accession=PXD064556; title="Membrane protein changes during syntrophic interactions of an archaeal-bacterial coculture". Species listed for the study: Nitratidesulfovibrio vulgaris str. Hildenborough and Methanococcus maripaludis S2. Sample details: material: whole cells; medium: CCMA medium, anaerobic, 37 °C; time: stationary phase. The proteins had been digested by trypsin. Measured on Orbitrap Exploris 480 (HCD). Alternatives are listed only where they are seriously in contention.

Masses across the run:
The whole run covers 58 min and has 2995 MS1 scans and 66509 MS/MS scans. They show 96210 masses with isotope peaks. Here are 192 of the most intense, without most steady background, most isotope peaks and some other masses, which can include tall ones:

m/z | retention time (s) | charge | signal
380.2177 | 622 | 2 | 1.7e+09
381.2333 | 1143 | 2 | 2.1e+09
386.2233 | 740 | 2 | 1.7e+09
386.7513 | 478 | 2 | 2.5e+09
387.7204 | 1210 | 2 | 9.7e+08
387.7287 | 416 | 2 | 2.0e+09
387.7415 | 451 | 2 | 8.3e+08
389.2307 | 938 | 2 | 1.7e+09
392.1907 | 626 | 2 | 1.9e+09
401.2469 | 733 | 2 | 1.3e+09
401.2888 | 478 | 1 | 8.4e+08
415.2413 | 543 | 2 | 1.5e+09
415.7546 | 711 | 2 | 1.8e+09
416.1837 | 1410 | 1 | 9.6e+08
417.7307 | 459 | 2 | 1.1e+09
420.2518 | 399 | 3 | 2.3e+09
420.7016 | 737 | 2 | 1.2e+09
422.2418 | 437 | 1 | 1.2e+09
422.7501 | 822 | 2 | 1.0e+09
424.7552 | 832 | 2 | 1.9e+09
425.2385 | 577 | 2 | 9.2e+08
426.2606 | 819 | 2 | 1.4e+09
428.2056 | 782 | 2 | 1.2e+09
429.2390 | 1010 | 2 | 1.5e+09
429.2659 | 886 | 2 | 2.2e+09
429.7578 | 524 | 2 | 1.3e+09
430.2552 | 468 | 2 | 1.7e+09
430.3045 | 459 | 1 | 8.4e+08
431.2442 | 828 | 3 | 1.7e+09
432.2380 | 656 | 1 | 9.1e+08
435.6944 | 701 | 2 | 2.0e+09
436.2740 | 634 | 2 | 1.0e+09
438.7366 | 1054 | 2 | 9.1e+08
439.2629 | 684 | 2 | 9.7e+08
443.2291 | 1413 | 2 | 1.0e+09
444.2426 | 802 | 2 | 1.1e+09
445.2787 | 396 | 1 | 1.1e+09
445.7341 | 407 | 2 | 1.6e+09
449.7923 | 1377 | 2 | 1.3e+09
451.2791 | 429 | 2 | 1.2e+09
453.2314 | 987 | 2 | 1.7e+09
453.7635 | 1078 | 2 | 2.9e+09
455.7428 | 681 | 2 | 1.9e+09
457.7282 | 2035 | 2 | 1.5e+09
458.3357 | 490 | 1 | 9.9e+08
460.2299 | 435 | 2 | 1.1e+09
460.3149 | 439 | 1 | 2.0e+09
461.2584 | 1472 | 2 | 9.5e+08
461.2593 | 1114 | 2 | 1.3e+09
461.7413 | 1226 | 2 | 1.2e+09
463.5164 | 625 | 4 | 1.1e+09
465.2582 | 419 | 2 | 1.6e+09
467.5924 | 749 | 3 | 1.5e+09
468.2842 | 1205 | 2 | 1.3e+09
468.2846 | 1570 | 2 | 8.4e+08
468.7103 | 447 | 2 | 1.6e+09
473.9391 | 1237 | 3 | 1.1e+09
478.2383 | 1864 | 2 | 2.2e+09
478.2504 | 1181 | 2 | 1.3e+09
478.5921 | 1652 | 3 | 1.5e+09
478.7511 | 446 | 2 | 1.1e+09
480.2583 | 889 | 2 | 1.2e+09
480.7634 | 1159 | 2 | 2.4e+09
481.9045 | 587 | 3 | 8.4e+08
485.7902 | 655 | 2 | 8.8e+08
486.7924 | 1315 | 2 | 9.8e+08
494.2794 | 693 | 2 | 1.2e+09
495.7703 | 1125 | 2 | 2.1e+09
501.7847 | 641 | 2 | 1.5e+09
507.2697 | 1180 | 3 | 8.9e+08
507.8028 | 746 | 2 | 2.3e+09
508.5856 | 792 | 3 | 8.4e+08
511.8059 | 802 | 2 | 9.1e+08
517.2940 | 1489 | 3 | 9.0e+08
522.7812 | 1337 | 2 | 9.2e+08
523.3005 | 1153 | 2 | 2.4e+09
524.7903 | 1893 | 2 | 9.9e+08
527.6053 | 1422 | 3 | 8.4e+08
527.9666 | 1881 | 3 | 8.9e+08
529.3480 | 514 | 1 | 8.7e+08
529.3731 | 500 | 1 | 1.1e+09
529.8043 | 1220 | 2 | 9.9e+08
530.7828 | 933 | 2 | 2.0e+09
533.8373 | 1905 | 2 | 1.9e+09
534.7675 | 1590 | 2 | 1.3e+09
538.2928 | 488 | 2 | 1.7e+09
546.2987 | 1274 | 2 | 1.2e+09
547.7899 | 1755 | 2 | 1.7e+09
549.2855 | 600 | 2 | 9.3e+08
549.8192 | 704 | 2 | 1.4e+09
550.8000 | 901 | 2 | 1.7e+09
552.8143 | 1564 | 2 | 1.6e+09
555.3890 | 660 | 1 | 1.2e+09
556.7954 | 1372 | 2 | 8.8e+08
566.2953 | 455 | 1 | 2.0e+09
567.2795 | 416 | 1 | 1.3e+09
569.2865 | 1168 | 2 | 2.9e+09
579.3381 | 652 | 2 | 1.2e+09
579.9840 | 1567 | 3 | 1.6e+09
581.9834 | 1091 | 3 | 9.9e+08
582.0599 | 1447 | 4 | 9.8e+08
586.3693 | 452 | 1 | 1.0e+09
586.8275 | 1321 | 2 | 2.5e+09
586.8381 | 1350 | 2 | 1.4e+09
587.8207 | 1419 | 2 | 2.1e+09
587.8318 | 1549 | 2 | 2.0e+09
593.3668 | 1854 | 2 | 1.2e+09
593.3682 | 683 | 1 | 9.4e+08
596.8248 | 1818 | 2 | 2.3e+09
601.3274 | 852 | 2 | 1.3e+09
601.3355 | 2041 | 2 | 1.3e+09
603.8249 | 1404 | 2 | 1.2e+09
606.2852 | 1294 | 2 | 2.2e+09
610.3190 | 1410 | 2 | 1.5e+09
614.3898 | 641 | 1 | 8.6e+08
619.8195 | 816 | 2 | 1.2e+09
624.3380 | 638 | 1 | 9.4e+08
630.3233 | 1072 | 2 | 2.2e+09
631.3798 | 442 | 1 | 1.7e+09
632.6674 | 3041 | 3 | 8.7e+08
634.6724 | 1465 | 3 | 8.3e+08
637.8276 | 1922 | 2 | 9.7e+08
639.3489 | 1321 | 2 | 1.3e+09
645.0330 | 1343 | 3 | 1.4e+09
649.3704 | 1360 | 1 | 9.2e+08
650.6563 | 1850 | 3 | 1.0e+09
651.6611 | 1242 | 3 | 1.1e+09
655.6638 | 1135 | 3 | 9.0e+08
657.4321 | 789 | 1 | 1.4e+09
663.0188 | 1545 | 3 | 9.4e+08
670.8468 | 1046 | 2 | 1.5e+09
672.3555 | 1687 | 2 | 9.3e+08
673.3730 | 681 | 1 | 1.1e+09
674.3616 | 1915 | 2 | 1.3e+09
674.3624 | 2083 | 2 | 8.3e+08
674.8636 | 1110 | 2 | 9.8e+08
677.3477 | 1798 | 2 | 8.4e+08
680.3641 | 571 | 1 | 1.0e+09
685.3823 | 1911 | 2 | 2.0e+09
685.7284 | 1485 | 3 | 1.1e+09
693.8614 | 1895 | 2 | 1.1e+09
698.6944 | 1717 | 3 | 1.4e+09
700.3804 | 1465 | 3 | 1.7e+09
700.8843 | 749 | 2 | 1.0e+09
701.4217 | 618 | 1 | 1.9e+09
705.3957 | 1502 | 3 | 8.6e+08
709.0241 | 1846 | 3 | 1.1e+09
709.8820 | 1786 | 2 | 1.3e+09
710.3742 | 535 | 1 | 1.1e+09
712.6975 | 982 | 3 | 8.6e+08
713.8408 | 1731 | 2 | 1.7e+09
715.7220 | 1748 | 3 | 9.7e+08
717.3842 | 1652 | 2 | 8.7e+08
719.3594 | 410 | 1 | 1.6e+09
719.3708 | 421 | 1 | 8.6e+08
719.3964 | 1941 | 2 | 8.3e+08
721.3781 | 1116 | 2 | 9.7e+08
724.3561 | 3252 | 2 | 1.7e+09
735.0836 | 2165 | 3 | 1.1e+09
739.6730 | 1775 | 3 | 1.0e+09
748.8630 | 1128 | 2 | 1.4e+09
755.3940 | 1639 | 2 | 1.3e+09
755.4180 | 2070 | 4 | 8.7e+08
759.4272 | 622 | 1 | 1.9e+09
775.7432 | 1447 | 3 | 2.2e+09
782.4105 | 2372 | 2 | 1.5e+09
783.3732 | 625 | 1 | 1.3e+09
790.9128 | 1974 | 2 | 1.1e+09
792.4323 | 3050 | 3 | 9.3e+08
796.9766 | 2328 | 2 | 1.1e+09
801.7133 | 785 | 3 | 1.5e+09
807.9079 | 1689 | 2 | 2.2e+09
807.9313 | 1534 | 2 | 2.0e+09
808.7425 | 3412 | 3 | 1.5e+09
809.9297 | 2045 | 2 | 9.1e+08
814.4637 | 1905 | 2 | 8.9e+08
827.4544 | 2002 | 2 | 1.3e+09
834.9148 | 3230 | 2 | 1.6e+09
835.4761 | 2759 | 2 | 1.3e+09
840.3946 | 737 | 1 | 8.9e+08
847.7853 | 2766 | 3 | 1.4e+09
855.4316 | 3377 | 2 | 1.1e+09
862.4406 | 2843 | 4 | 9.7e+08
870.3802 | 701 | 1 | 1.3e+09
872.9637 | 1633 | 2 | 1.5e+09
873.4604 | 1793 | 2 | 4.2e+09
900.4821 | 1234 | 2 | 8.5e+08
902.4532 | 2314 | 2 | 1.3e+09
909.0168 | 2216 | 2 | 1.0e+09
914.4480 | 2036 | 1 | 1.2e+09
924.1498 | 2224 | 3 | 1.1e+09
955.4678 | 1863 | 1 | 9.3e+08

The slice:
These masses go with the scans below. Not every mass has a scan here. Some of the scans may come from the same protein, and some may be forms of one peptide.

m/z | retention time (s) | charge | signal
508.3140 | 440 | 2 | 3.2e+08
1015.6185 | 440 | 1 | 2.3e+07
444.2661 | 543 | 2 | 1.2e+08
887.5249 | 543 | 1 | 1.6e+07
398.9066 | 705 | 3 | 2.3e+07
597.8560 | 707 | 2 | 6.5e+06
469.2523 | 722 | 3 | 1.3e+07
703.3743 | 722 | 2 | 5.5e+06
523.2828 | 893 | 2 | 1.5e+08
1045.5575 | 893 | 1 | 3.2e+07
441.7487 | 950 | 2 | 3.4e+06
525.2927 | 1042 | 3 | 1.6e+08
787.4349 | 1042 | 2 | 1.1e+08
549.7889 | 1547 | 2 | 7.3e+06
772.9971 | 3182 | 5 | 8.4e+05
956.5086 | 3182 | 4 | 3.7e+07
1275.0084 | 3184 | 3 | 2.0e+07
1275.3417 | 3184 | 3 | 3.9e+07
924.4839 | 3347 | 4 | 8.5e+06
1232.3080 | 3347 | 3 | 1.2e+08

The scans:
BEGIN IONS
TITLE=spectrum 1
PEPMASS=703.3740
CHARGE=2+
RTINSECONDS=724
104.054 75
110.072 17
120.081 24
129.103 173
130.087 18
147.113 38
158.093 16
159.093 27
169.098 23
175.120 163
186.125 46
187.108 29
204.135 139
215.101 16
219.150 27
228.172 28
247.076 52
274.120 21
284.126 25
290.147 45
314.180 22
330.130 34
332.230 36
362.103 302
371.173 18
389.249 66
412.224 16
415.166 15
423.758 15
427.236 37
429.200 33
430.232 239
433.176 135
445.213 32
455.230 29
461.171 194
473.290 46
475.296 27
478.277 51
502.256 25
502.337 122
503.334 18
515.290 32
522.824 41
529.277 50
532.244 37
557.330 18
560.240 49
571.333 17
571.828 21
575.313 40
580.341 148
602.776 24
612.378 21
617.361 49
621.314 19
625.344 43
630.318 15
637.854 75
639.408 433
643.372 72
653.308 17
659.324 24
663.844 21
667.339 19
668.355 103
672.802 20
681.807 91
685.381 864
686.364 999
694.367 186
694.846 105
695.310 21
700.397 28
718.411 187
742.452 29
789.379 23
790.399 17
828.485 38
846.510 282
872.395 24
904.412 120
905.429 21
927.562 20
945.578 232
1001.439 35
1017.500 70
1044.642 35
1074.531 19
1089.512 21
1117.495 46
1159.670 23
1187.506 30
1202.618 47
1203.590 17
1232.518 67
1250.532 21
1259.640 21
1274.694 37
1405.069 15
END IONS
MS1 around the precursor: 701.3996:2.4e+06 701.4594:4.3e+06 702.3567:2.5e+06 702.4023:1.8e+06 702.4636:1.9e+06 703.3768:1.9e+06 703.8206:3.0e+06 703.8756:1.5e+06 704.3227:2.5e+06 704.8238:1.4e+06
Best match: MDDVVKTDIGKGK
Confidence: confident
Alternatives: n/a
Source protein: Coenzyme F420 hydrogenase subunit beta (fruB, Q6LXG6, Methanococcus maripaludis)
Peak annotations:
104.054 M immonium
129.103 y1-H2O
130.087 y1-NH3
147.113 y1
186.125 y2-H2O
187.108 y2-NH3
204.135 y2
247.076 b2
330.130 int. DDV
332.230 y3
362.103 b3
389.249 y4
423.758 y8 2+
429.200 int. DDVV
433.176 a4
461.171 b4
473.290 y9 2+
502.337 y5
522.824 y10 2+
532.244 a5
560.240 b5
571.333 y11-H2O 2+
571.828 y11-NH3 2+
580.341 y11 2+
617.361 y6
621.314 b12-H2O 2+
630.318 b12 2+
637.854 y12 2+
694.367 precursor-H2O 2+
700.397 y7-H2O
718.411 y7
789.379 b7
828.485 y8-H2O
846.510 y8
904.412 b8
927.562 y9-H2O
945.578 y9
1017.500 b9
1044.642 y10
1074.531 b10
1159.670 y11
1202.618 b11
1259.640 b12
1274.694 y12

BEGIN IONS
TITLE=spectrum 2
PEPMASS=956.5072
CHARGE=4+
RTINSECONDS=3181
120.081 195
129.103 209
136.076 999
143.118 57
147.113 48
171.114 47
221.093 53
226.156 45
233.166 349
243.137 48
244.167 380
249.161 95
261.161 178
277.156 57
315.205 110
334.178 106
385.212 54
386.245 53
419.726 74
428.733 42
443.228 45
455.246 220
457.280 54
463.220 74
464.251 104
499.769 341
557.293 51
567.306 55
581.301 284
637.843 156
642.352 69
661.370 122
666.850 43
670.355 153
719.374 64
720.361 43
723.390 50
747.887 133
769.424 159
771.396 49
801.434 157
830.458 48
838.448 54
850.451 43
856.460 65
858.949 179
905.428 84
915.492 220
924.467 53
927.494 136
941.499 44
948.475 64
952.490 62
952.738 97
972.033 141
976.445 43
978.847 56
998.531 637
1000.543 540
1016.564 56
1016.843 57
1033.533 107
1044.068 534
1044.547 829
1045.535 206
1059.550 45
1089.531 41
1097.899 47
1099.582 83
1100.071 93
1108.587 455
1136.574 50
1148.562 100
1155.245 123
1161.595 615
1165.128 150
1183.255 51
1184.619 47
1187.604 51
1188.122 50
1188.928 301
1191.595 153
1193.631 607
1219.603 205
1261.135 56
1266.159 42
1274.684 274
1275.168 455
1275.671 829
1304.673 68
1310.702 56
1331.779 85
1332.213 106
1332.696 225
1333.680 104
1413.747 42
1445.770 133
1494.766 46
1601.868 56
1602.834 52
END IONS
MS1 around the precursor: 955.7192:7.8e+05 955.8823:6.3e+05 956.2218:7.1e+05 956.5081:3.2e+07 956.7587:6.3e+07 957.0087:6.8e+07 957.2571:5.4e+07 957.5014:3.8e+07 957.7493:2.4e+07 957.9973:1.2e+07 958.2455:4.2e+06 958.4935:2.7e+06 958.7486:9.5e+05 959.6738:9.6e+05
Best match: KAQDGGIVSAAYIYGLESGLLDGVIIADKEDGFAAAPK
Confidence: confident
Alternatives: n/a
Source protein: Coenzyme F420 hydrogenase subunit beta (fruB, Q6LXG6, Methanococcus maripaludis)
Peak annotations:
120.081 F immonium
129.103 y1-H2O
136.076 Y immonium
143.118 int. GI-CO
147.113 y1
171.114 int. GI
221.093 int. YG
226.156 y2-H2O
243.137 int. LE
244.167 y2
249.161 int. YI-CO
277.156 int. YI
315.205 y3
334.178 int. IYG
385.212 b8 2+
386.245 y4
419.726 b9-H2O 2+
428.733 b9 2+
443.228 b4
455.246 b10-H2O 2+
457.280 y5
463.220 int. YGLE
464.251 b10 2+
499.769 b11 2+
581.301 b12 2+
637.843 b13 2+
661.370 y7
666.850 y13 2+
670.355 b7
719.374 b14 2+
723.390 y14 2+
747.887 b15 2+
769.424 b8
801.434 y16 2+
838.448 b9-H2O
850.451 y25 3+
856.460 b9
858.949 y17 2+
915.492 y18 2+
927.494 b10
972.033 y19 2+
998.531 b11
1000.543 y20 2+
1033.533 y10
1044.068 y21 2+
1099.582 y22-H2O 2+
1100.071 y22-NH3 2+
1108.587 y22 2+
1148.562 y11
1161.595 b12
1165.128 y23 2+
1184.619 y24-H2O 2+
1193.631 y24 2+
1219.603 y12
1266.159 y25-H2O 2+
1274.684 b13
1275.168 y25 2+
1275.671 y25 2+ isotope
1332.696 y13
1445.770 y14
1494.766 b15
1601.868 y16

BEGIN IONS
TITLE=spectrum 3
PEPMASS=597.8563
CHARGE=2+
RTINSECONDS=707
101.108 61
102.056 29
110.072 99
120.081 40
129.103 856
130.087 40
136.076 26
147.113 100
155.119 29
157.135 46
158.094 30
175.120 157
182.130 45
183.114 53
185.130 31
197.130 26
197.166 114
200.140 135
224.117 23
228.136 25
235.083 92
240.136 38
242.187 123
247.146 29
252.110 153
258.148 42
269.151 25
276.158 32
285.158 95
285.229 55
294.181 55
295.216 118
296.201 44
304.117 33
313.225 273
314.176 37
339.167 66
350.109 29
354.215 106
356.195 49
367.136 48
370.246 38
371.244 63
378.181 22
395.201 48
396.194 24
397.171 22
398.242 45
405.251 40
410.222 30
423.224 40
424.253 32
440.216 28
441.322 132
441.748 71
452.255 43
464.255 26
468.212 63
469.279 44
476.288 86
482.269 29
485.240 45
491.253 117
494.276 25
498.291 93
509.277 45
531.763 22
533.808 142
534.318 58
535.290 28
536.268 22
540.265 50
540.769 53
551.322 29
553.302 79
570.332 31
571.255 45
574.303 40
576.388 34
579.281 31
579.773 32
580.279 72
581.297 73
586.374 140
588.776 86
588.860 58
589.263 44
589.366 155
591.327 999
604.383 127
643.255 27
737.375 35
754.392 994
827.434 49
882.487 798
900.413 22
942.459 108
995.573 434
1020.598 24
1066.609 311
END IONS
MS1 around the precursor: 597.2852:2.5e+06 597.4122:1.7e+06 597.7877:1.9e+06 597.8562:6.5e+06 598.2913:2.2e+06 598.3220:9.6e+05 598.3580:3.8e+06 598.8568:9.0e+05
Best match: KAIKYPVGYR
Confidence: confident
Alternatives: n/a
Source protein: Coenzyme F420 hydrogenase subunit beta (fruB, Q6LXG6, Methanococcus maripaludis)
Peak annotations:
101.108 a1
136.076 Y immonium
157.135 int. AI-CO
158.094 y1-NH3
175.120 y1
182.130 b2-H2O
183.114 b2-NH3
185.130 int. AI
197.130 int. PV
200.140 b2
242.187 int. IK
285.229 a3
294.181 b5-NH3 2+
295.216 b3-H2O
296.201 b3-NH3
313.225 b3
378.181 y3-NH3
395.201 y3
405.251 int. IKY
441.322 b4
441.748 y7 2+
476.288 int. AIKY
494.276 y4
498.291 y8 2+
533.808 y9 2+
574.303 y5-NH3
576.388 a5
586.374 b5-H2O
591.327 y5
604.383 b5
754.392 y6
882.487 y7
995.573 y8
1020.598 b9
1066.609 y9
Probable second peptide in the scan: NHDFEKFEK, 2+, precursor 597.29. Ions: y1 147.113, b2 252.110, y2 276.158, b3 367.136, y3 423.224, y4 551.322, y6 827.434, y7 942.459

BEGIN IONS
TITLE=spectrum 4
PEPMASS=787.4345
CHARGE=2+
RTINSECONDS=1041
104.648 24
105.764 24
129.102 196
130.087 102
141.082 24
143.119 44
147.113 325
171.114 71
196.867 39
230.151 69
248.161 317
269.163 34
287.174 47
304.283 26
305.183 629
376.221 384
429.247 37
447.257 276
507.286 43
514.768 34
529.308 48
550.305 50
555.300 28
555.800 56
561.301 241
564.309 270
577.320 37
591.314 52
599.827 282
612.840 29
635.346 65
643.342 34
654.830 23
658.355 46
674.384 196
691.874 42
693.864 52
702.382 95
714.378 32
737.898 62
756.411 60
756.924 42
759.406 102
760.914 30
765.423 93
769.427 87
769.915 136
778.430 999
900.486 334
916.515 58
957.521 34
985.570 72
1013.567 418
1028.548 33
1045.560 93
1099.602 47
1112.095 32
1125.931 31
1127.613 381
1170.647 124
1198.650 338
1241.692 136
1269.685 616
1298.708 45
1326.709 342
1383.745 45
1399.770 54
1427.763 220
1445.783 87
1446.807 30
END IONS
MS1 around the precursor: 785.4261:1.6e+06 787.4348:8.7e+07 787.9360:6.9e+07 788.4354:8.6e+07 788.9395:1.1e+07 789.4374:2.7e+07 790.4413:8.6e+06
Best match: VATTREEILNAAGTK
Confidence: confident
Alternatives: n/a
Source protein: Coenzyme F420 hydrogenase subunit beta (fruB, Q6LXG6, Methanococcus maripaludis)
Peak annotations:
129.102 y1-H2O
130.087 y1-NH3
143.119 a2
147.113 y1
171.114 b2
230.151 y2-H2O
248.161 y2
287.174 y3-H2O
305.183 y3
376.221 y4
429.247 y5-H2O
447.257 y5
507.286 b9 2+
514.768 y10-NH3 2+
529.308 b5
555.300 b10-H2O 2+
555.800 b10-NH3 2+
561.301 y6
564.309 b10 2+
591.314 b11-NH3 2+
599.827 b11 2+
635.346 b12 2+
643.342 y12-NH3 2+
658.355 b6
674.384 y7
693.864 y13-NH3 2+
702.382 y13 2+
714.378 b14 2+
737.898 y14 2+
778.430 precursor-H2O 2+
900.486 b8
916.515 y9
985.570 a9
1013.567 b9
1045.560 y10
1127.613 b10
1170.647 a11
1198.650 b11
1241.692 a12
1269.685 b12
1298.708 a13
1326.709 b13
1427.763 b14

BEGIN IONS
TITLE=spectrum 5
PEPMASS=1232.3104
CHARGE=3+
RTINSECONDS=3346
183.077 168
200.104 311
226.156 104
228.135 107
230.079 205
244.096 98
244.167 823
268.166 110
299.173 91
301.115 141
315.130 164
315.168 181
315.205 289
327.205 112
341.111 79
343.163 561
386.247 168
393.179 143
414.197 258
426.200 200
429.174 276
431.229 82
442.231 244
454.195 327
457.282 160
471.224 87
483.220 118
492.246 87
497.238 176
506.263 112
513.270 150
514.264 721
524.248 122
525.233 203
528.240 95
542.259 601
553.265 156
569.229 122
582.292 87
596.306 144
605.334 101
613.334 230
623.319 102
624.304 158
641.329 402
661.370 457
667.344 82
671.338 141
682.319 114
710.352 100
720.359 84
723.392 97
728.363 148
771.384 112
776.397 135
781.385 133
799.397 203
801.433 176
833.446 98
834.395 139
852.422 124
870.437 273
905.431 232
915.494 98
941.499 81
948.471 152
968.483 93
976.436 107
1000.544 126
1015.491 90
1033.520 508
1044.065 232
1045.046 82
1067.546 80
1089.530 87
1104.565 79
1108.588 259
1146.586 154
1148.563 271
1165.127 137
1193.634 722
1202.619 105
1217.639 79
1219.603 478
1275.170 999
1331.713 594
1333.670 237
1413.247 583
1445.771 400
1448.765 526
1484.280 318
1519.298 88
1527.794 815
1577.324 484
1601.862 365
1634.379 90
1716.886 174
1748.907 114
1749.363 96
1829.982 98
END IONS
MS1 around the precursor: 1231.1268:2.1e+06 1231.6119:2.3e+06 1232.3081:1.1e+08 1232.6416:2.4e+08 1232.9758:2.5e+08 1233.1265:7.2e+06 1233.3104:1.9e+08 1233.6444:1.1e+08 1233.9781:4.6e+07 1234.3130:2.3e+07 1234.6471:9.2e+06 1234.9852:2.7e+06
Against scan 2, this peptide measures about 128.09 Da lighter. Recurring here: scan 2's y16 2+, y18 2+, y20 2+, y21 2+, y22 2+, y23 2+, y24 2+ and y25 2+. Shifted by that mass: scan 2's b4 to 315.130 (b3 here), b7 to 542.259 (b6 here), b8 to 641.329 (b7 here), b9 to 728.363 (b8 here), b10 to 799.397 (b9 here).
Best match: AQDGGIVSAAYIYGLESGLLDGVIIADKEDGFAAAPK
Confidence: confident
Alternatives: n/a
Source protein: Coenzyme F420 hydrogenase subunit beta (fruB, Q6LXG6, Methanococcus maripaludis)
Peak annotations:
183.077 b2-NH3
200.104 b2
226.156 y2-H2O
228.135 int. GGI
230.079 int. DGG
244.096 int. QD
244.167 y2
301.115 int. QDG
315.130 b3
315.168 int. ADK
315.205 y3
327.205 int. GGIV
343.163 int. DGGI
386.247 y4
393.179 int. SAAY
429.174 b5
457.282 y5
497.238 int. YIYG
514.264 a6
524.248 b6-H2O
525.233 b6-NH3
542.259 b6
613.334 a7
623.319 b7-H2O
624.304 b7-NH3
641.329 b7
661.370 y7
710.352 b8-H2O
723.392 y14 2+
728.363 b8
776.397 y8
781.385 b9-H2O
799.397 b9
801.433 y16 2+
852.422 b10-H2O
870.437 b10
905.431 y9
915.494 y18 2+
1000.544 y20 2+
1015.491 b11-H2O
1044.065 y21 2+
1108.588 y22 2+
1146.586 b12
1148.563 y11
1165.127 y23 2+
1193.634 y24 2+
1219.603 y12
1275.170 y25 2+
1331.713 y26 2+
1413.247 y27 2+
1445.771 y14
1448.765 y28 2+
1484.280 y29 2+
1519.298 y30-NH3 2+
1527.794 y30 2+
1577.324 y31 2+
1601.862 y16
1716.886 y17
1829.982 y18

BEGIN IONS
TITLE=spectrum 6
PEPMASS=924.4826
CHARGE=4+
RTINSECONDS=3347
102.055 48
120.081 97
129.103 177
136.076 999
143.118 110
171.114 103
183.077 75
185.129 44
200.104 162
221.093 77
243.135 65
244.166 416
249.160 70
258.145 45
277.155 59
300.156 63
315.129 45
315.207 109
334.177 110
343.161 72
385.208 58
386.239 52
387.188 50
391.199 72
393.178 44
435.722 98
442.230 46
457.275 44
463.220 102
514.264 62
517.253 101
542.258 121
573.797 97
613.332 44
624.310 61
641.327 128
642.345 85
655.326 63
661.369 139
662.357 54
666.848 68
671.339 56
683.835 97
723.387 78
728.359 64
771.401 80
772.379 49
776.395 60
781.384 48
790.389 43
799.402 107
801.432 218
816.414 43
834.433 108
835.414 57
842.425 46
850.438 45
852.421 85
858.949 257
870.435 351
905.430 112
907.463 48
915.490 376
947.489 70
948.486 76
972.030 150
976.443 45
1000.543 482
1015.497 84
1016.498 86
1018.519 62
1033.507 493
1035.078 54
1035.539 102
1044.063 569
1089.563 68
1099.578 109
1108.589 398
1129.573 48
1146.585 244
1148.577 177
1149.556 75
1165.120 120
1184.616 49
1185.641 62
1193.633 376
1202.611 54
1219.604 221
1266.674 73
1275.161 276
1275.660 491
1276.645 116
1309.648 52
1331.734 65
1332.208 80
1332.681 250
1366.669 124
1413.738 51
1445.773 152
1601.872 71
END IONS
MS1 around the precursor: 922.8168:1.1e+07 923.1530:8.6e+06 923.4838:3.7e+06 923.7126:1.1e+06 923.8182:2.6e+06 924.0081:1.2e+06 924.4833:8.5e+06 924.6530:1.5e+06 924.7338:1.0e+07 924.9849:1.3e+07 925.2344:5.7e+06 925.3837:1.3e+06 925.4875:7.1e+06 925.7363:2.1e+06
Same neutral mass as scan 5, in a different charge state and at about the same time. Recurring here: scan 5's y16 2+, y18 2+, y20 2+, y21 2+, y22 2+, y23 2+, y24 2+ and y25 2+.
Best match: AQDGGIVSAAYIYGLESGLLDGVIIADKEDGFAAAPK
Confidence: confident
Alternatives: n/a
Source protein: Coenzyme F420 hydrogenase subunit beta (fruB, Q6LXG6, Methanococcus maripaludis)
Peak annotations:
102.055 E immonium
120.081 F immonium
129.103 y1-H2O
136.076 Y immonium
143.118 int. GI-CO
171.114 int. GI
183.077 b2-NH3
185.129 int. IA
200.104 b2
221.093 int. YG
243.135 int. LE
244.166 y2
249.160 int. YI-CO
258.145 int. KE
277.155 int. YI
300.156 int. GLE
315.129 b3
315.207 y3
334.177 int. IYG
343.161 int. DGGI
385.208 int. LDGV
386.239 y4
387.188 int. GLES
393.178 int. SAAY
457.275 y5
463.220 int. YGLE
514.264 a6
542.258 b6
613.332 a7
624.310 b7-NH3
641.327 b7
661.369 y7
666.848 y13 2+
723.387 y14 2+
728.359 b8
771.401 a9
776.395 y8
781.384 b9-H2O
799.402 b9
801.432 y16 2+
850.438 y25 3+
852.421 b10-H2O
858.949 y17 2+
870.435 b10
905.430 y9
915.490 y18 2+
972.030 y19 2+
1000.543 y20 2+
1015.497 b11-H2O
1016.498 y10-NH3
1033.507 b11
1035.539 y21-NH3 2+
1044.063 y21 2+
1099.578 y22-H2O 2+
1108.589 y22 2+
1129.573 b12-NH3
1146.585 b12
1148.577 y11
1165.120 y23 2+
1184.616 y24-H2O 2+
1193.633 y24 2+
1219.604 y12
1275.161 y25 2+
1275.660 y25 2+ isotope
1309.648 b13
1332.681 y13
1366.669 b14
1445.773 y14
1601.872 y16

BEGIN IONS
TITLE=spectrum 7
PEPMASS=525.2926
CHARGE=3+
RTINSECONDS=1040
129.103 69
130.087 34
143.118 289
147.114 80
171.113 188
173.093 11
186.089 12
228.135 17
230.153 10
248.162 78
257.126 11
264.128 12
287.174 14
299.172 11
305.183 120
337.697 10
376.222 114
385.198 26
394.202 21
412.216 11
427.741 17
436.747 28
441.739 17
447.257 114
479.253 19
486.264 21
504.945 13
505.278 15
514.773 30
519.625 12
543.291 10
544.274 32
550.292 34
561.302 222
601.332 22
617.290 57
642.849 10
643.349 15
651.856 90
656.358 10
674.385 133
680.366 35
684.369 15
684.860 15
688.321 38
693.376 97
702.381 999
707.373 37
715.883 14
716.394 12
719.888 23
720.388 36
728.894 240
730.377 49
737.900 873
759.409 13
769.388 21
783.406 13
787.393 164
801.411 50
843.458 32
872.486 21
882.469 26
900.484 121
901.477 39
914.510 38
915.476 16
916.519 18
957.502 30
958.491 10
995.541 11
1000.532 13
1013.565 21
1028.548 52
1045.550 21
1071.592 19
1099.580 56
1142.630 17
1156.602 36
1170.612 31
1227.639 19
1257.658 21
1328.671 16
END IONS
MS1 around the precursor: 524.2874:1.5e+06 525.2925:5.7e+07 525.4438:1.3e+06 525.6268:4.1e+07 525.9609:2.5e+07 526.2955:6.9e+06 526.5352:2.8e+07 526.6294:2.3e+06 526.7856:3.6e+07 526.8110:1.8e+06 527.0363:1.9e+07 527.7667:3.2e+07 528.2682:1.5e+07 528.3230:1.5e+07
The same neutral mass as scan 4, at another charge and at about the same time. Shared peaks include that scan's y4, y5, y6, y7, y9, y10, y13 2+ and y14 2+.
Best match: VATTREEILNAAGTK
Confidence: confident
Alternatives: n/a
Source protein: Coenzyme F420 hydrogenase subunit beta (fruB, Q6LXG6, Methanococcus maripaludis)
Peak annotations:
129.103 y1-H2O
130.087 y1-NH3
143.118 a2
147.114 y1
171.113 b2
173.093 int. AT
186.089 int. NA
228.135 int. LN
230.153 y2-H2O
248.162 y2
257.126 int. NAA
287.174 y3-H2O
299.172 int. LNA
305.183 y3
337.697 y7 2+
376.222 y4
385.198 b7-H2O 2+
394.202 b7 2+
441.739 b8-H2O 2+
447.257 y5
514.773 y10-NH3 2+
543.291 y6-H2O
544.274 y6-NH3
561.302 y6
601.332 y11 2+
642.849 y12-H2O 2+
643.349 y12-NH3 2+
651.856 y12 2+
674.385 y7
693.376 y13-H2O 2+
702.381 y13 2+
728.894 y14-H2O 2+
737.900 y14 2+
769.388 b7-H2O
787.393 b7
872.486 a8
882.469 b8-H2O
900.484 b8
916.519 y9
1013.565 b9
1045.550 y10

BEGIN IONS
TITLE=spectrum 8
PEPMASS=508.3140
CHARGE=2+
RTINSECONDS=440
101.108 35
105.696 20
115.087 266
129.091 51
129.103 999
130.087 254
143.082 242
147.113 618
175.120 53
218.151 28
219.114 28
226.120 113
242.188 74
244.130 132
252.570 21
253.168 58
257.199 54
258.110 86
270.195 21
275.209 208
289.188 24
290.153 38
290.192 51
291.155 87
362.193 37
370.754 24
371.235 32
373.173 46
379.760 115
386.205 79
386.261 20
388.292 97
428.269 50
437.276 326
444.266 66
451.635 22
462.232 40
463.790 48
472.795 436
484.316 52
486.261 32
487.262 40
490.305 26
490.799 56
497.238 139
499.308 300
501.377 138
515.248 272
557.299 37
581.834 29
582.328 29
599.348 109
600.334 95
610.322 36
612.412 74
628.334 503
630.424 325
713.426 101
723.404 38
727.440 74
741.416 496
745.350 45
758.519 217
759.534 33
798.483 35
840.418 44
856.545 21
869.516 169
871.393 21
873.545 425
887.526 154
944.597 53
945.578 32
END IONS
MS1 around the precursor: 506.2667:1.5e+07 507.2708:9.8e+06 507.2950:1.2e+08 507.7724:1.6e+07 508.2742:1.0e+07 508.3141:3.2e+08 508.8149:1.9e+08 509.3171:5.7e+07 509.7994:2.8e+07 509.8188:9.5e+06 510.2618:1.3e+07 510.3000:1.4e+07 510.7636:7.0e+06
Best match: AADKEILKK
Confidence: confident
Alternatives: n/a
Source protein: Coenzyme F420 hydrogenase subunit beta (fruB, Q6LXG6, Methanococcus maripaludis)
Peak annotations:
101.108 K immonium
115.087 a2
129.103 y1-H2O
130.087 y1-NH3
143.082 b2
147.113 y1
242.188 int. LK
244.130 int. DK
257.199 y2-H2O
258.110 b3
275.209 y2
370.754 y6-H2O 2+
373.173 int. DKE
379.760 y6 2+
386.205 b4
388.292 y3
428.269 y7-H2O 2+
437.276 y7 2+
463.790 y8-H2O 2+
472.795 y8 2+
484.316 int. KEIL
486.261 int. DKEI
497.238 b5-H2O
499.308 precursor-H2O 2+
501.377 y4
515.248 b5
600.334 a6
610.322 b6-H2O
612.412 y5-H2O
628.334 b6
630.424 y5
713.426 a7
723.404 b7-H2O
741.416 b7
758.519 y6
869.516 b8
873.545 y7

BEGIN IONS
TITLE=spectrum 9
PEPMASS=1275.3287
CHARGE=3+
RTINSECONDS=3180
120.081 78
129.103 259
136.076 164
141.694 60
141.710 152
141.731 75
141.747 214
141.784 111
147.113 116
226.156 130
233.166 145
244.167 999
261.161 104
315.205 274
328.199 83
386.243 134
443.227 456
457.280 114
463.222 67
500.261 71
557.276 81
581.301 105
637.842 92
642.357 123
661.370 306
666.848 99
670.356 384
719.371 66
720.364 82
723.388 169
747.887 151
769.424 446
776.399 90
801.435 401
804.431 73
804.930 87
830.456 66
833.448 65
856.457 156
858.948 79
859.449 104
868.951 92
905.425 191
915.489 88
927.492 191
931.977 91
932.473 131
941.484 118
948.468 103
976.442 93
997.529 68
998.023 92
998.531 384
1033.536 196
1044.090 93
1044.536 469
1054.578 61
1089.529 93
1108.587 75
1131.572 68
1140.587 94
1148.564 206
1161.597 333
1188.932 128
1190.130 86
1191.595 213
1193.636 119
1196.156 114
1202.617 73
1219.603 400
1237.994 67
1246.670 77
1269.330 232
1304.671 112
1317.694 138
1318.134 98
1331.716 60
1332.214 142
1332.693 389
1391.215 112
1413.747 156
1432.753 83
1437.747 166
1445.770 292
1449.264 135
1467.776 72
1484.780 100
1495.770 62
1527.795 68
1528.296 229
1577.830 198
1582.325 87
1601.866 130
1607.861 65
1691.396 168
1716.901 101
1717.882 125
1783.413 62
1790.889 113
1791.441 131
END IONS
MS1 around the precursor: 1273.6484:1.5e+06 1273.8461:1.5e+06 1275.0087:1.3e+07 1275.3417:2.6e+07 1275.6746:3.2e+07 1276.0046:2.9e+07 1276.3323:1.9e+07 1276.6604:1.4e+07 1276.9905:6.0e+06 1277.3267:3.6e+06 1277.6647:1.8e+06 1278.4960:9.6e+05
Best match: KAQDGGIVSAAYIYGLESGLLDGVIIADKEDGFAAAPK at M+1
Confidence: probable
Alternatives: n/a
Source protein: Coenzyme F420 hydrogenase subunit beta (fruB, Q6LXG6, Methanococcus maripaludis)
Peak annotations:
120.081 F immonium
129.103 y1-H2O
136.076 Y immonium
147.113 y1
226.156 y2-H2O
244.167 y2
315.205 y3
328.199 b3
386.243 y4
443.227 b4
457.280 y5
463.222 int. YGLE
557.276 b6
581.301 b12 2+
637.842 b13 2+
642.357 a7
661.370 y7
666.848 y13 2+
670.356 b7
719.371 b14 2+
723.388 y14 2+
747.887 b15 2+
769.424 b8
776.399 y8
801.435 y16 2+
804.431 b16 2+
804.930 b16 2+ isotope
856.457 b9
858.948 y17 2+
859.449 y17 2+ isotope
868.951 b17 2+
915.489 y18 2+
927.492 b10
931.977 b19-H2O 2+
932.473 b19-NH3 2+
997.529 b20 2+
998.023 b20 2+ isotope
998.531 b11
1033.536 y10
1108.587 y22 2+
1131.572 b23-NH3 2+
1148.564 y11
1161.597 b12
1193.636 y24 2+
1219.603 y12
1269.330 precursor-NH3 3+
1331.716 y26 2+
1332.214 y26 2+ isotope
1332.693 y13
1437.747 b14
1445.770 y14
1527.795 y30 2+
1528.296 y30 2+ isotope
1601.866 y16
1607.861 b16
1716.901 y17

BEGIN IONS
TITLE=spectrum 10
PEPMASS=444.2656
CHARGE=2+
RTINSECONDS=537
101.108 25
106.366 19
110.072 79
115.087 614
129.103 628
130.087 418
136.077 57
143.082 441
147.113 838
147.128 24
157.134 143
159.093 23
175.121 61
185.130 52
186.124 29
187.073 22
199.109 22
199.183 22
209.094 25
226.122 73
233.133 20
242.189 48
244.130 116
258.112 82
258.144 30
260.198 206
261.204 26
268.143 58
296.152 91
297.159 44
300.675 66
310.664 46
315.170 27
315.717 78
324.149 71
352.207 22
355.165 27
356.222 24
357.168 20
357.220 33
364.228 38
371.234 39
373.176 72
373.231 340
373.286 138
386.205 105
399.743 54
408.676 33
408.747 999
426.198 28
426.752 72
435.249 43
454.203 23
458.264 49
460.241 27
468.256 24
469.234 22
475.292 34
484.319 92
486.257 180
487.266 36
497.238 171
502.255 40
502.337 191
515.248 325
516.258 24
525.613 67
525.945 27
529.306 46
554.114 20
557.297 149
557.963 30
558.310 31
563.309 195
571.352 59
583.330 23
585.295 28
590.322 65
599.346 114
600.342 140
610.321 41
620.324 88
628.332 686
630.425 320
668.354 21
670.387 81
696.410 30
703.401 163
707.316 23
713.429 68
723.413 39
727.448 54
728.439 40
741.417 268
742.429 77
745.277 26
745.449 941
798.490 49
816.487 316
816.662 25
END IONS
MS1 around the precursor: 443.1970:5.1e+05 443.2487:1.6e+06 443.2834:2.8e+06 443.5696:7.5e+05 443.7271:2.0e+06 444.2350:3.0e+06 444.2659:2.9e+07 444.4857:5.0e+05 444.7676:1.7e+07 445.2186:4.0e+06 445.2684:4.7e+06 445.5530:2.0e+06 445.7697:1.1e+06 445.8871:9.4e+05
Relative to scan 8, this peptide measures about 128.10 Da lighter. Recurring here: scan 8's b2, b3, b4, b5, b6, b7 and y1. Moved by the same mass, divided by the ion's charge: scan 8's y3 to 260.198 (y2 here), y4 to 373.286 (y3 here), y6 to 630.425 (y5 here), y6 2+ to 315.717 (y5 2+ here), y7 to 745.449 (y6 here).
Best match: AADKEILK
Confidence: confident
Alternatives: n/a
Source protein: Coenzyme F420 hydrogenase subunit beta (fruB, Q6LXG6, Methanococcus maripaludis)
Peak annotations:
101.108 K immonium
115.087 a2
129.103 y1-H2O
130.087 y1-NH3
143.082 b2
147.113 y1
187.073 int. AD
242.189 y2-H2O
244.130 int. DK
258.112 b3
258.144 int. KE
260.198 y2
315.170 int. ADK
315.717 y5 2+
355.165 int. DKE-H2O
356.222 int. EIL
371.234 int. KEI
373.176 int. DKE
373.231 y6 2+
373.286 y3
386.205 b4
399.743 y7-H2O 2+
408.747 y7 2+
484.319 y4-H2O
486.257 int. DKEI
497.238 b5-H2O
515.248 b5
610.321 b6-H2O
628.332 b6
630.425 y5
723.413 b7-H2O
741.417 b7
745.449 y6
816.487 y7

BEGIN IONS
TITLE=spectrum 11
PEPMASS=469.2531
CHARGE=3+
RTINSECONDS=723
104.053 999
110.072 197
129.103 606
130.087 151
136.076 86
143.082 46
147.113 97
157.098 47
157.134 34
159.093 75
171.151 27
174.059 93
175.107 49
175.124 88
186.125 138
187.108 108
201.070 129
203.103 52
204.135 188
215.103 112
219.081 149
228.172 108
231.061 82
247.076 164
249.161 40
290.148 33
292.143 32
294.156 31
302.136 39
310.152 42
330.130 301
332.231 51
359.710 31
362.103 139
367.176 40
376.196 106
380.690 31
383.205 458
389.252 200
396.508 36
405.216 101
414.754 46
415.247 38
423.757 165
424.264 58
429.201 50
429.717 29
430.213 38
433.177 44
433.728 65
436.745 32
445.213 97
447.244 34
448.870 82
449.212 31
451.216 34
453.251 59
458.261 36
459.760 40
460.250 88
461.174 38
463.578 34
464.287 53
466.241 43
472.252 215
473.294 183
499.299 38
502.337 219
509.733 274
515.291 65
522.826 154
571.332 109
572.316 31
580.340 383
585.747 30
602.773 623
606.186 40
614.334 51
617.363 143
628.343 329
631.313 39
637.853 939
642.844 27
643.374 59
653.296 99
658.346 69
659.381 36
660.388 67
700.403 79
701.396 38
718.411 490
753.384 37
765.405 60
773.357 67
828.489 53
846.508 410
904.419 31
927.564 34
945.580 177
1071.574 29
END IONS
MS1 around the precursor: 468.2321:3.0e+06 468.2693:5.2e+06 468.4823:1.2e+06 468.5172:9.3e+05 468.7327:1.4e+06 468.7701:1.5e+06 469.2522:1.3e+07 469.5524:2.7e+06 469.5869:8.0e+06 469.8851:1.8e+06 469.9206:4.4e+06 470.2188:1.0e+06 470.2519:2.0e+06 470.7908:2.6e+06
The same neutral mass as scan 1, at another charge and at about the same time. The peaks in common include that scan's y7, y8, y8 2+, y9, y9 2+, y10 2+, y11 2+ and y12 2+.
Best match: MDDVVKTDIGKGK
Confidence: confident
Alternatives: n/a
Source protein: Coenzyme F420 hydrogenase subunit beta (fruB, Q6LXG6, Methanococcus maripaludis)
Peak annotations:
104.053 M immonium
129.103 y1-H2O
130.087 y1-NH3
147.113 y1
186.125 y2-H2O
187.108 y2-NH3
204.135 y2
215.103 int. DV
219.081 a2
228.172 int. VK
231.061 int. DD
247.076 b2
330.130 int. DDV
332.231 y3
359.710 y7 2+
362.103 b3
389.252 y4
414.754 y8-H2O 2+
415.247 y8-NH3 2+
423.757 y8 2+
429.201 int. DDVV
433.177 a4
458.261 int. KTDI
461.174 b4
463.578 precursor-NH3 3+
464.287 y9-H2O 2+
473.294 y9 2+
502.337 y5
522.826 y10 2+
571.332 y11-H2O 2+
580.340 y11 2+
617.363 y6
637.853 y12 2+
700.403 y7-H2O
718.411 y7
828.489 y8-H2O
846.508 y8
904.419 b8
927.564 y9-H2O
945.580 y9

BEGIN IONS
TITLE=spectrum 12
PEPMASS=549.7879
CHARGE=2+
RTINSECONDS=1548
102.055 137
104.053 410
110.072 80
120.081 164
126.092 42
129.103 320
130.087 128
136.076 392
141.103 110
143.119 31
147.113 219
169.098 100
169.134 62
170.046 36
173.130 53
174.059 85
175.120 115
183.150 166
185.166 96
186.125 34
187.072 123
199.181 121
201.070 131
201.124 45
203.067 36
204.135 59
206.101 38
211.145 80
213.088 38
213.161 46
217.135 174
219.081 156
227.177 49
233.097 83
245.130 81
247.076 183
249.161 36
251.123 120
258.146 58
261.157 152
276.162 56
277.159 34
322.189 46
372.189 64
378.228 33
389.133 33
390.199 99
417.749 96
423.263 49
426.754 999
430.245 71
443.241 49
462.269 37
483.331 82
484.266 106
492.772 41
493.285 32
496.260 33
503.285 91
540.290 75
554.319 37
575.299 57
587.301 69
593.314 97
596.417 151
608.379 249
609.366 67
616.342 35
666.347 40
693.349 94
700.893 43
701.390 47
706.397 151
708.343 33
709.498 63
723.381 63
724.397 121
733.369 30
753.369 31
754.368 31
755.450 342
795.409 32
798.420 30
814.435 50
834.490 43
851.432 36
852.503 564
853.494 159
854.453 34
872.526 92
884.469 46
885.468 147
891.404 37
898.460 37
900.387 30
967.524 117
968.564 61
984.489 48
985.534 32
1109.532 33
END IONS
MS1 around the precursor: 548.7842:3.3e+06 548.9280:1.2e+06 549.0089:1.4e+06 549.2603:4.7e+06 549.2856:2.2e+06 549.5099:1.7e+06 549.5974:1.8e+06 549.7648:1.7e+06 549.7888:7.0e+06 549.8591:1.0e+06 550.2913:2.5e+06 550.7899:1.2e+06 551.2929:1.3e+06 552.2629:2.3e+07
Best match: MDPFGKYIK
Confidence: confident
Alternatives: n/a
Source protein: Coenzyme F420 hydrogenase subunit beta (fruB, Q6LXG6, Methanococcus maripaludis)
Peak annotations:
104.053 M immonium
120.081 F immonium
129.103 y1-H2O
130.087 y1-NH3
136.076 Y immonium
147.113 y1
186.125 int. GK
213.088 int. DP
217.135 int. PF-CO
219.081 a2
245.130 int. PF
247.076 b2
378.228 y6 2+
423.263 y3
426.754 y7 2+
430.245 int. PFGK
484.266 y8 2+
496.260 int. FGKY
593.314 int. PFGKY
608.379 y5
706.397 int. PFGKYI
755.450 y6
852.503 y7
967.524 y8

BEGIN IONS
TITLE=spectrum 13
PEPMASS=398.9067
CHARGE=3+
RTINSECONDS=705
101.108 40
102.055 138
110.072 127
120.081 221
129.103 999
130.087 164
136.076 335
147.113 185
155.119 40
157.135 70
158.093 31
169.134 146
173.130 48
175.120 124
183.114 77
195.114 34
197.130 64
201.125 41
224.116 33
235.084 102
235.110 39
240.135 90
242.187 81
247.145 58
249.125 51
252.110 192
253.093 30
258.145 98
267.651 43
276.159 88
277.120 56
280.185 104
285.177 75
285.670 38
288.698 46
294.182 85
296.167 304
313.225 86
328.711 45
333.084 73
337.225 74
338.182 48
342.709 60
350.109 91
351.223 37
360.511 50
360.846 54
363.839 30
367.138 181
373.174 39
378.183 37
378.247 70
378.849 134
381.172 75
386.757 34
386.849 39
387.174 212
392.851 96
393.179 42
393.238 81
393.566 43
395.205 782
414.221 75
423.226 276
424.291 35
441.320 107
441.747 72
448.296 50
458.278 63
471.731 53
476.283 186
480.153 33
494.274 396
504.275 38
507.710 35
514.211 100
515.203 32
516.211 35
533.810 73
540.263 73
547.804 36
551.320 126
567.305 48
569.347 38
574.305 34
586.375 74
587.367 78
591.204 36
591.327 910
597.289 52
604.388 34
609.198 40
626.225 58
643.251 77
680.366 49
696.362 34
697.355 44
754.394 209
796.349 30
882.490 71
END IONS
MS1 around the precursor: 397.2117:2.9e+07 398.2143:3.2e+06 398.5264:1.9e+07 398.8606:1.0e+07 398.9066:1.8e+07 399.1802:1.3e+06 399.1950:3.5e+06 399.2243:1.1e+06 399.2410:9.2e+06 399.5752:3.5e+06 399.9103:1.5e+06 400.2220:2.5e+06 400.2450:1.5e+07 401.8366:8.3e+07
Same neutral mass as scan 3, in a different charge state and at about the same time. Shared peaks include that scan's y1, y3, y4, y5, y6, y7, y7 2+ and y9 2+.
Best match: KAIKYPVGYR
Confidence: confident
Alternatives: n/a
Source protein: Coenzyme F420 hydrogenase subunit beta (fruB, Q6LXG6, Methanococcus maripaludis)
Peak annotations:
101.108 a1
136.076 Y immonium
158.093 y1-NH3
175.120 y1
183.114 b2-NH3
294.182 b5-NH3 2+
296.167 y5 2+
313.225 b3
338.182 y2
342.709 b6-NH3 2+
351.223 b6 2+
378.183 y3-NH3
395.205 y3
424.291 b4-NH3
441.320 b4
441.747 y7 2+
494.274 y4
533.810 y9 2+
574.305 y5-NH3
586.375 b5-H2O
591.327 y5
604.388 b5
754.394 y6
882.490 y7
Probable second peptide in the scan: NHDFEKFEK, 3+, precursor 398.53. Ions: y1 147.113, b2 252.110, y2 276.159, b3 367.138, y3 423.226, y4 551.320, b5 643.251, y5 680.366

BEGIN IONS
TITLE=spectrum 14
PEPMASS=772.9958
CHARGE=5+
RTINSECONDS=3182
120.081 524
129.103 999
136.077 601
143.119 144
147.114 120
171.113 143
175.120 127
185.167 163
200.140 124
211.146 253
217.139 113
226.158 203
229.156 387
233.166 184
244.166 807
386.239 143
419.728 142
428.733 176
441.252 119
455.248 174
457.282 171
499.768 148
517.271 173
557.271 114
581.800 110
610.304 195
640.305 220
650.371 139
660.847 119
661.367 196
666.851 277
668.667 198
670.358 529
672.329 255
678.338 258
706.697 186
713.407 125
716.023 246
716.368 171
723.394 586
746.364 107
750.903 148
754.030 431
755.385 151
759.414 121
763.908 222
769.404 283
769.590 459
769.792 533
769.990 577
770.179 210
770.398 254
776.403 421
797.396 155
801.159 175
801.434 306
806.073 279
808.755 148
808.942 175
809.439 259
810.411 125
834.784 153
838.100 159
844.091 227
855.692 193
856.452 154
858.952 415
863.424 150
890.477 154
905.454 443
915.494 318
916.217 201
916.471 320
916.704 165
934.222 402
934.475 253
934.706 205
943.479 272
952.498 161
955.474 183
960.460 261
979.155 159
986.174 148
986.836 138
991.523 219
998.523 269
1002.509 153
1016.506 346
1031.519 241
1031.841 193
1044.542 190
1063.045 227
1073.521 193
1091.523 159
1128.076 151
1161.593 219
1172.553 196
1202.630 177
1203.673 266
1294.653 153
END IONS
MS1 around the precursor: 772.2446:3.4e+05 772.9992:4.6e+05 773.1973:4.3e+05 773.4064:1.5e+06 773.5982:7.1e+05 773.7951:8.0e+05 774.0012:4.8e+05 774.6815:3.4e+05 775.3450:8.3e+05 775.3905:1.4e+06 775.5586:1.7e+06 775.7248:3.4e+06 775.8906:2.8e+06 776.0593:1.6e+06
Against scan 2, this peptide measures about 37.94 Da heavier. The peaks in common include that scan's y4, y5, y7, y13 2+, y14 2+, y16 2+, y17 2+ and y18 2+.
Best match: KAQDGGIVSAAYIYGLESGLLDGVIIADKEDGFAAAPK plus a calcium ion in place of two protons (+37.947 Da), site not determined
Confidence: probable
Alternatives: n/a
Source protein: Coenzyme F420 hydrogenase subunit beta (fruB, Q6LXG6, Methanococcus maripaludis)
Peak annotations:
120.081 F immonium
129.103 y1-H2O
136.077 Y immonium
143.119 int. GI-CO
147.114 y1
171.113 int. GI
200.140 b2
226.158 y2-H2O
244.166 y2
386.239 y4
419.728 b9-H2O 2+
428.733 b9 2+
455.248 b10-H2O 2+
457.282 y5
499.768 b11 2+
517.271 y10 2+
557.271 b6
610.304 y12 2+
661.367 y7
666.851 y13 2+
670.358 b7
723.394 y14 2+
763.908 y15-H2O 2+
769.404 precursor-H2O 5+
769.590 precursor-NH3 5+
769.792 precursor-NH3 5+ isotope
769.990 precursor-NH3 5+ 2nd isotope
776.403 y8
801.434 y16 2+
808.755 y24 3+
856.452 b9
858.952 y17 2+
905.454 y9
915.494 y18 2+
986.174 b29 3+
991.523 y20-H2O 2+
998.523 b11
1002.509 y29 3+
1016.506 b20 2+
1031.519 y30 3+
1161.593 b12

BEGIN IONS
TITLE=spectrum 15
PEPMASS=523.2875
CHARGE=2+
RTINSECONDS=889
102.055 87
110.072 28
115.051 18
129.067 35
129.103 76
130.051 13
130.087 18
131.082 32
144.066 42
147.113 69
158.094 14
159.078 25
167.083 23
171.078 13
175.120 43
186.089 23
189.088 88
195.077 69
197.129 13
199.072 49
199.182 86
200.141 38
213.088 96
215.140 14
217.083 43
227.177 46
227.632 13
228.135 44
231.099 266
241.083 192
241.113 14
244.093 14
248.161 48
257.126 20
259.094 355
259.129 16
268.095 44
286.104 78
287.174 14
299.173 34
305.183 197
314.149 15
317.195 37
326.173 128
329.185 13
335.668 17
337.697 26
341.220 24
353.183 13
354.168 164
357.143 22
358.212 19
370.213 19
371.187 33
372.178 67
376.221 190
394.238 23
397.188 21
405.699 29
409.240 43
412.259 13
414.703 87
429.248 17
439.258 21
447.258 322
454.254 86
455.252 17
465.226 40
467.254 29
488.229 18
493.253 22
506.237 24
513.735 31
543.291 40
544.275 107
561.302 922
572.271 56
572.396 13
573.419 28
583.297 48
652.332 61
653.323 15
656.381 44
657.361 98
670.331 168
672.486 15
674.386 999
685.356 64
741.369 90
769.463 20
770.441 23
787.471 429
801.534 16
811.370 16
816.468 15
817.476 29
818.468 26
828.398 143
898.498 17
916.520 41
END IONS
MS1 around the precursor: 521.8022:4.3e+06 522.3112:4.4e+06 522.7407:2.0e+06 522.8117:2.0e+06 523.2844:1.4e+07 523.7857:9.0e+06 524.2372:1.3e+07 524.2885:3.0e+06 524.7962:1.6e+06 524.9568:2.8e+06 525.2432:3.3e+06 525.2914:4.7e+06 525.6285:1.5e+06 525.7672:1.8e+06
Relative to scan 4, the neutral mass is about 528.29 Da lighter. The peaks in common include scan 4's y1, y2, y3, y4, y5, y6, y7 and y9.
Best match: EEILNAAGTK
Confidence: probable
Alternatives: n/a
Source protein: Coenzyme F420 hydrogenase subunit beta (fruB, Q6LXG6, Methanococcus maripaludis)
Peak annotations:
102.055 a1
129.067 int. AG
129.103 y1-H2O
130.087 y1-NH3
131.082 int. GT-CO
147.113 y1
158.094 int. NA-CO
159.078 int. GT
186.089 int. NA
199.182 int. IL-CO
200.141 int. LN-CO
227.177 int. IL
228.135 int. LN
231.099 a2
241.083 b2-H2O
248.161 y2
257.126 int. NAA
259.094 b2
287.174 y3-H2O
299.173 int. LNA
305.183 y3
314.149 int. NAAG
329.185 y7-NH3 2+
337.697 y7 2+
341.220 int. ILN
354.168 b3-H2O
358.212 y4-H2O
370.213 int. LNAA
372.178 b3
376.221 y4
394.238 y8 2+
412.259 int. ILNA
429.248 y5-H2O
447.258 y5
467.254 b4-H2O
543.291 y6-H2O
544.275 y6-NH3
561.302 y6
652.332 b6-H2O
653.323 b6-NH3
656.381 y7-H2O
657.361 y7-NH3
674.386 y7
769.463 y8-H2O
770.441 y8-NH3
787.471 y8
898.498 y9-H2O
916.520 y9

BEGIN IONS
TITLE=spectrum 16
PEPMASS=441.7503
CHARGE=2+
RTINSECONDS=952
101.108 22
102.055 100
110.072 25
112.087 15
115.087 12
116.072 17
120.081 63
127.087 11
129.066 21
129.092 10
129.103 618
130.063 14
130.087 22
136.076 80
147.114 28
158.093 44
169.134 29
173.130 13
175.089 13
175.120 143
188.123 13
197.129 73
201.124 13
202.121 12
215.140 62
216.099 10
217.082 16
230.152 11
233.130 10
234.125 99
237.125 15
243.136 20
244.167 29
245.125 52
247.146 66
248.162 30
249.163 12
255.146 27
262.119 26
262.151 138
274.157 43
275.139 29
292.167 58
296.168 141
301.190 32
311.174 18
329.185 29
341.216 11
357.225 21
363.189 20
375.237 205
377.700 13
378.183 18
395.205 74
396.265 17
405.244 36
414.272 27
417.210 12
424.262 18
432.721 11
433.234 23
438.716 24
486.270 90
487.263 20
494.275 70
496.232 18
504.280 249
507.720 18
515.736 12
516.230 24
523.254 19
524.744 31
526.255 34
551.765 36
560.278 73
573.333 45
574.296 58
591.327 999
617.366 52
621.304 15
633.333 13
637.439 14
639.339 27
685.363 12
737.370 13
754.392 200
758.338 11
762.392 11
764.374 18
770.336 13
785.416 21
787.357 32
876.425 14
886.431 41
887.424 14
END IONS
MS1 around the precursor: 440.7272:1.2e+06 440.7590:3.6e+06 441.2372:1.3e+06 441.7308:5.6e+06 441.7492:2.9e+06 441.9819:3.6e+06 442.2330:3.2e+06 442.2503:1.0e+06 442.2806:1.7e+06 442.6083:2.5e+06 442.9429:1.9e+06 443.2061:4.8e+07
Against scan 3, this peptide measures about 312.21 Da lighter. The peaks in common include scan 3's y1, y3, y4, y5 and y6. Shifted by that mass, divided by the ion's charge: that scan's b5 to 292.167 (b2 here), y9 2+ to 377.700 (y6 2+ here).
Best match: KYPVGYR
Confidence: confident
Alternatives: n/a
Source protein: Coenzyme F420 hydrogenase subunit beta (fruB, Q6LXG6, Methanococcus maripaludis)
Peak annotations:
101.108 a1
112.087 R-NH3 immonium
136.076 Y immonium
158.093 y1-NH3
175.120 y1
274.157 b2-H2O
275.139 b2-NH3
292.167 b2
296.168 y5 2+
377.700 y6 2+
378.183 y3-NH3
395.205 y3
433.234 precursor-NH3 2+
494.275 y4
574.296 y5-NH3
591.327 y5
737.370 y6-NH3
754.392 y6

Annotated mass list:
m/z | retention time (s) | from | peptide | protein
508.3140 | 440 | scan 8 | AADKEILKK | fruB
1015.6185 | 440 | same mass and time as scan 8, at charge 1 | AADKEILKK | fruB
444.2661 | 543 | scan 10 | AADKEILK | fruB
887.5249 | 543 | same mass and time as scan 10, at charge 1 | AADKEILK | fruB
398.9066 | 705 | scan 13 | KAIKYPVGYR | fruB
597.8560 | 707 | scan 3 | KAIKYPVGYR | fruB
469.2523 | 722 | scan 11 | MDDVVKTDIGKGK | fruB
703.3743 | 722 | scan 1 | MDDVVKTDIGKGK | fruB
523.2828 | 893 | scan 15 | EEILNAAGTK | fruB
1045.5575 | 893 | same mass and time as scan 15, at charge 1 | EEILNAAGTK | fruB
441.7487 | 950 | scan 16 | KYPVGYR | fruB
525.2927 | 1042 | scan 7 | VATTREEILNAAGTK | fruB
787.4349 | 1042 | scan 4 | VATTREEILNAAGTK | fruB
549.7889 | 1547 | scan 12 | MDPFGKYIK | fruB
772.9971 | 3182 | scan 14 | KAQDGGIVSAAYIYGLESGLLDGVIIADKEDGFAAAPK, carrying a calcium ion in place of two protons (+37.947 Da) at an undetermined site | fruB
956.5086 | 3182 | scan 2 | KAQDGGIVSAAYIYGLESGLLDGVIIADKEDGFAAAPK | fruB
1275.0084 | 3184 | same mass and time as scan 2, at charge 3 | KAQDGGIVSAAYIYGLESGLLDGVIIADKEDGFAAAPK | fruB
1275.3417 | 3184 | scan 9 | KAQDGGIVSAAYIYGLESGLLDGVIIADKEDGFAAAPK at M+1 | fruB
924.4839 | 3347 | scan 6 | AQDGGIVSAAYIYGLESGLLDGVIIADKEDGFAAAPK | fruB
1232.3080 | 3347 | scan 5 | AQDGGIVSAAYIYGLESGLLDGVIIADKEDGFAAAPK | fruB

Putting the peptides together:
- Scans 1, 2, 3, 4, 5, 6, 7, 8, 9, 10, 11, 12, 13, 14, 15 and 16: 10 peptides of Coenzyme F420 hydrogenase subunit beta (fruB, Q6LXG6, Methanococcus maripaludis). These scans cover residues 1-9, 15-75, 111-120 and 155-167 of its 282 residues.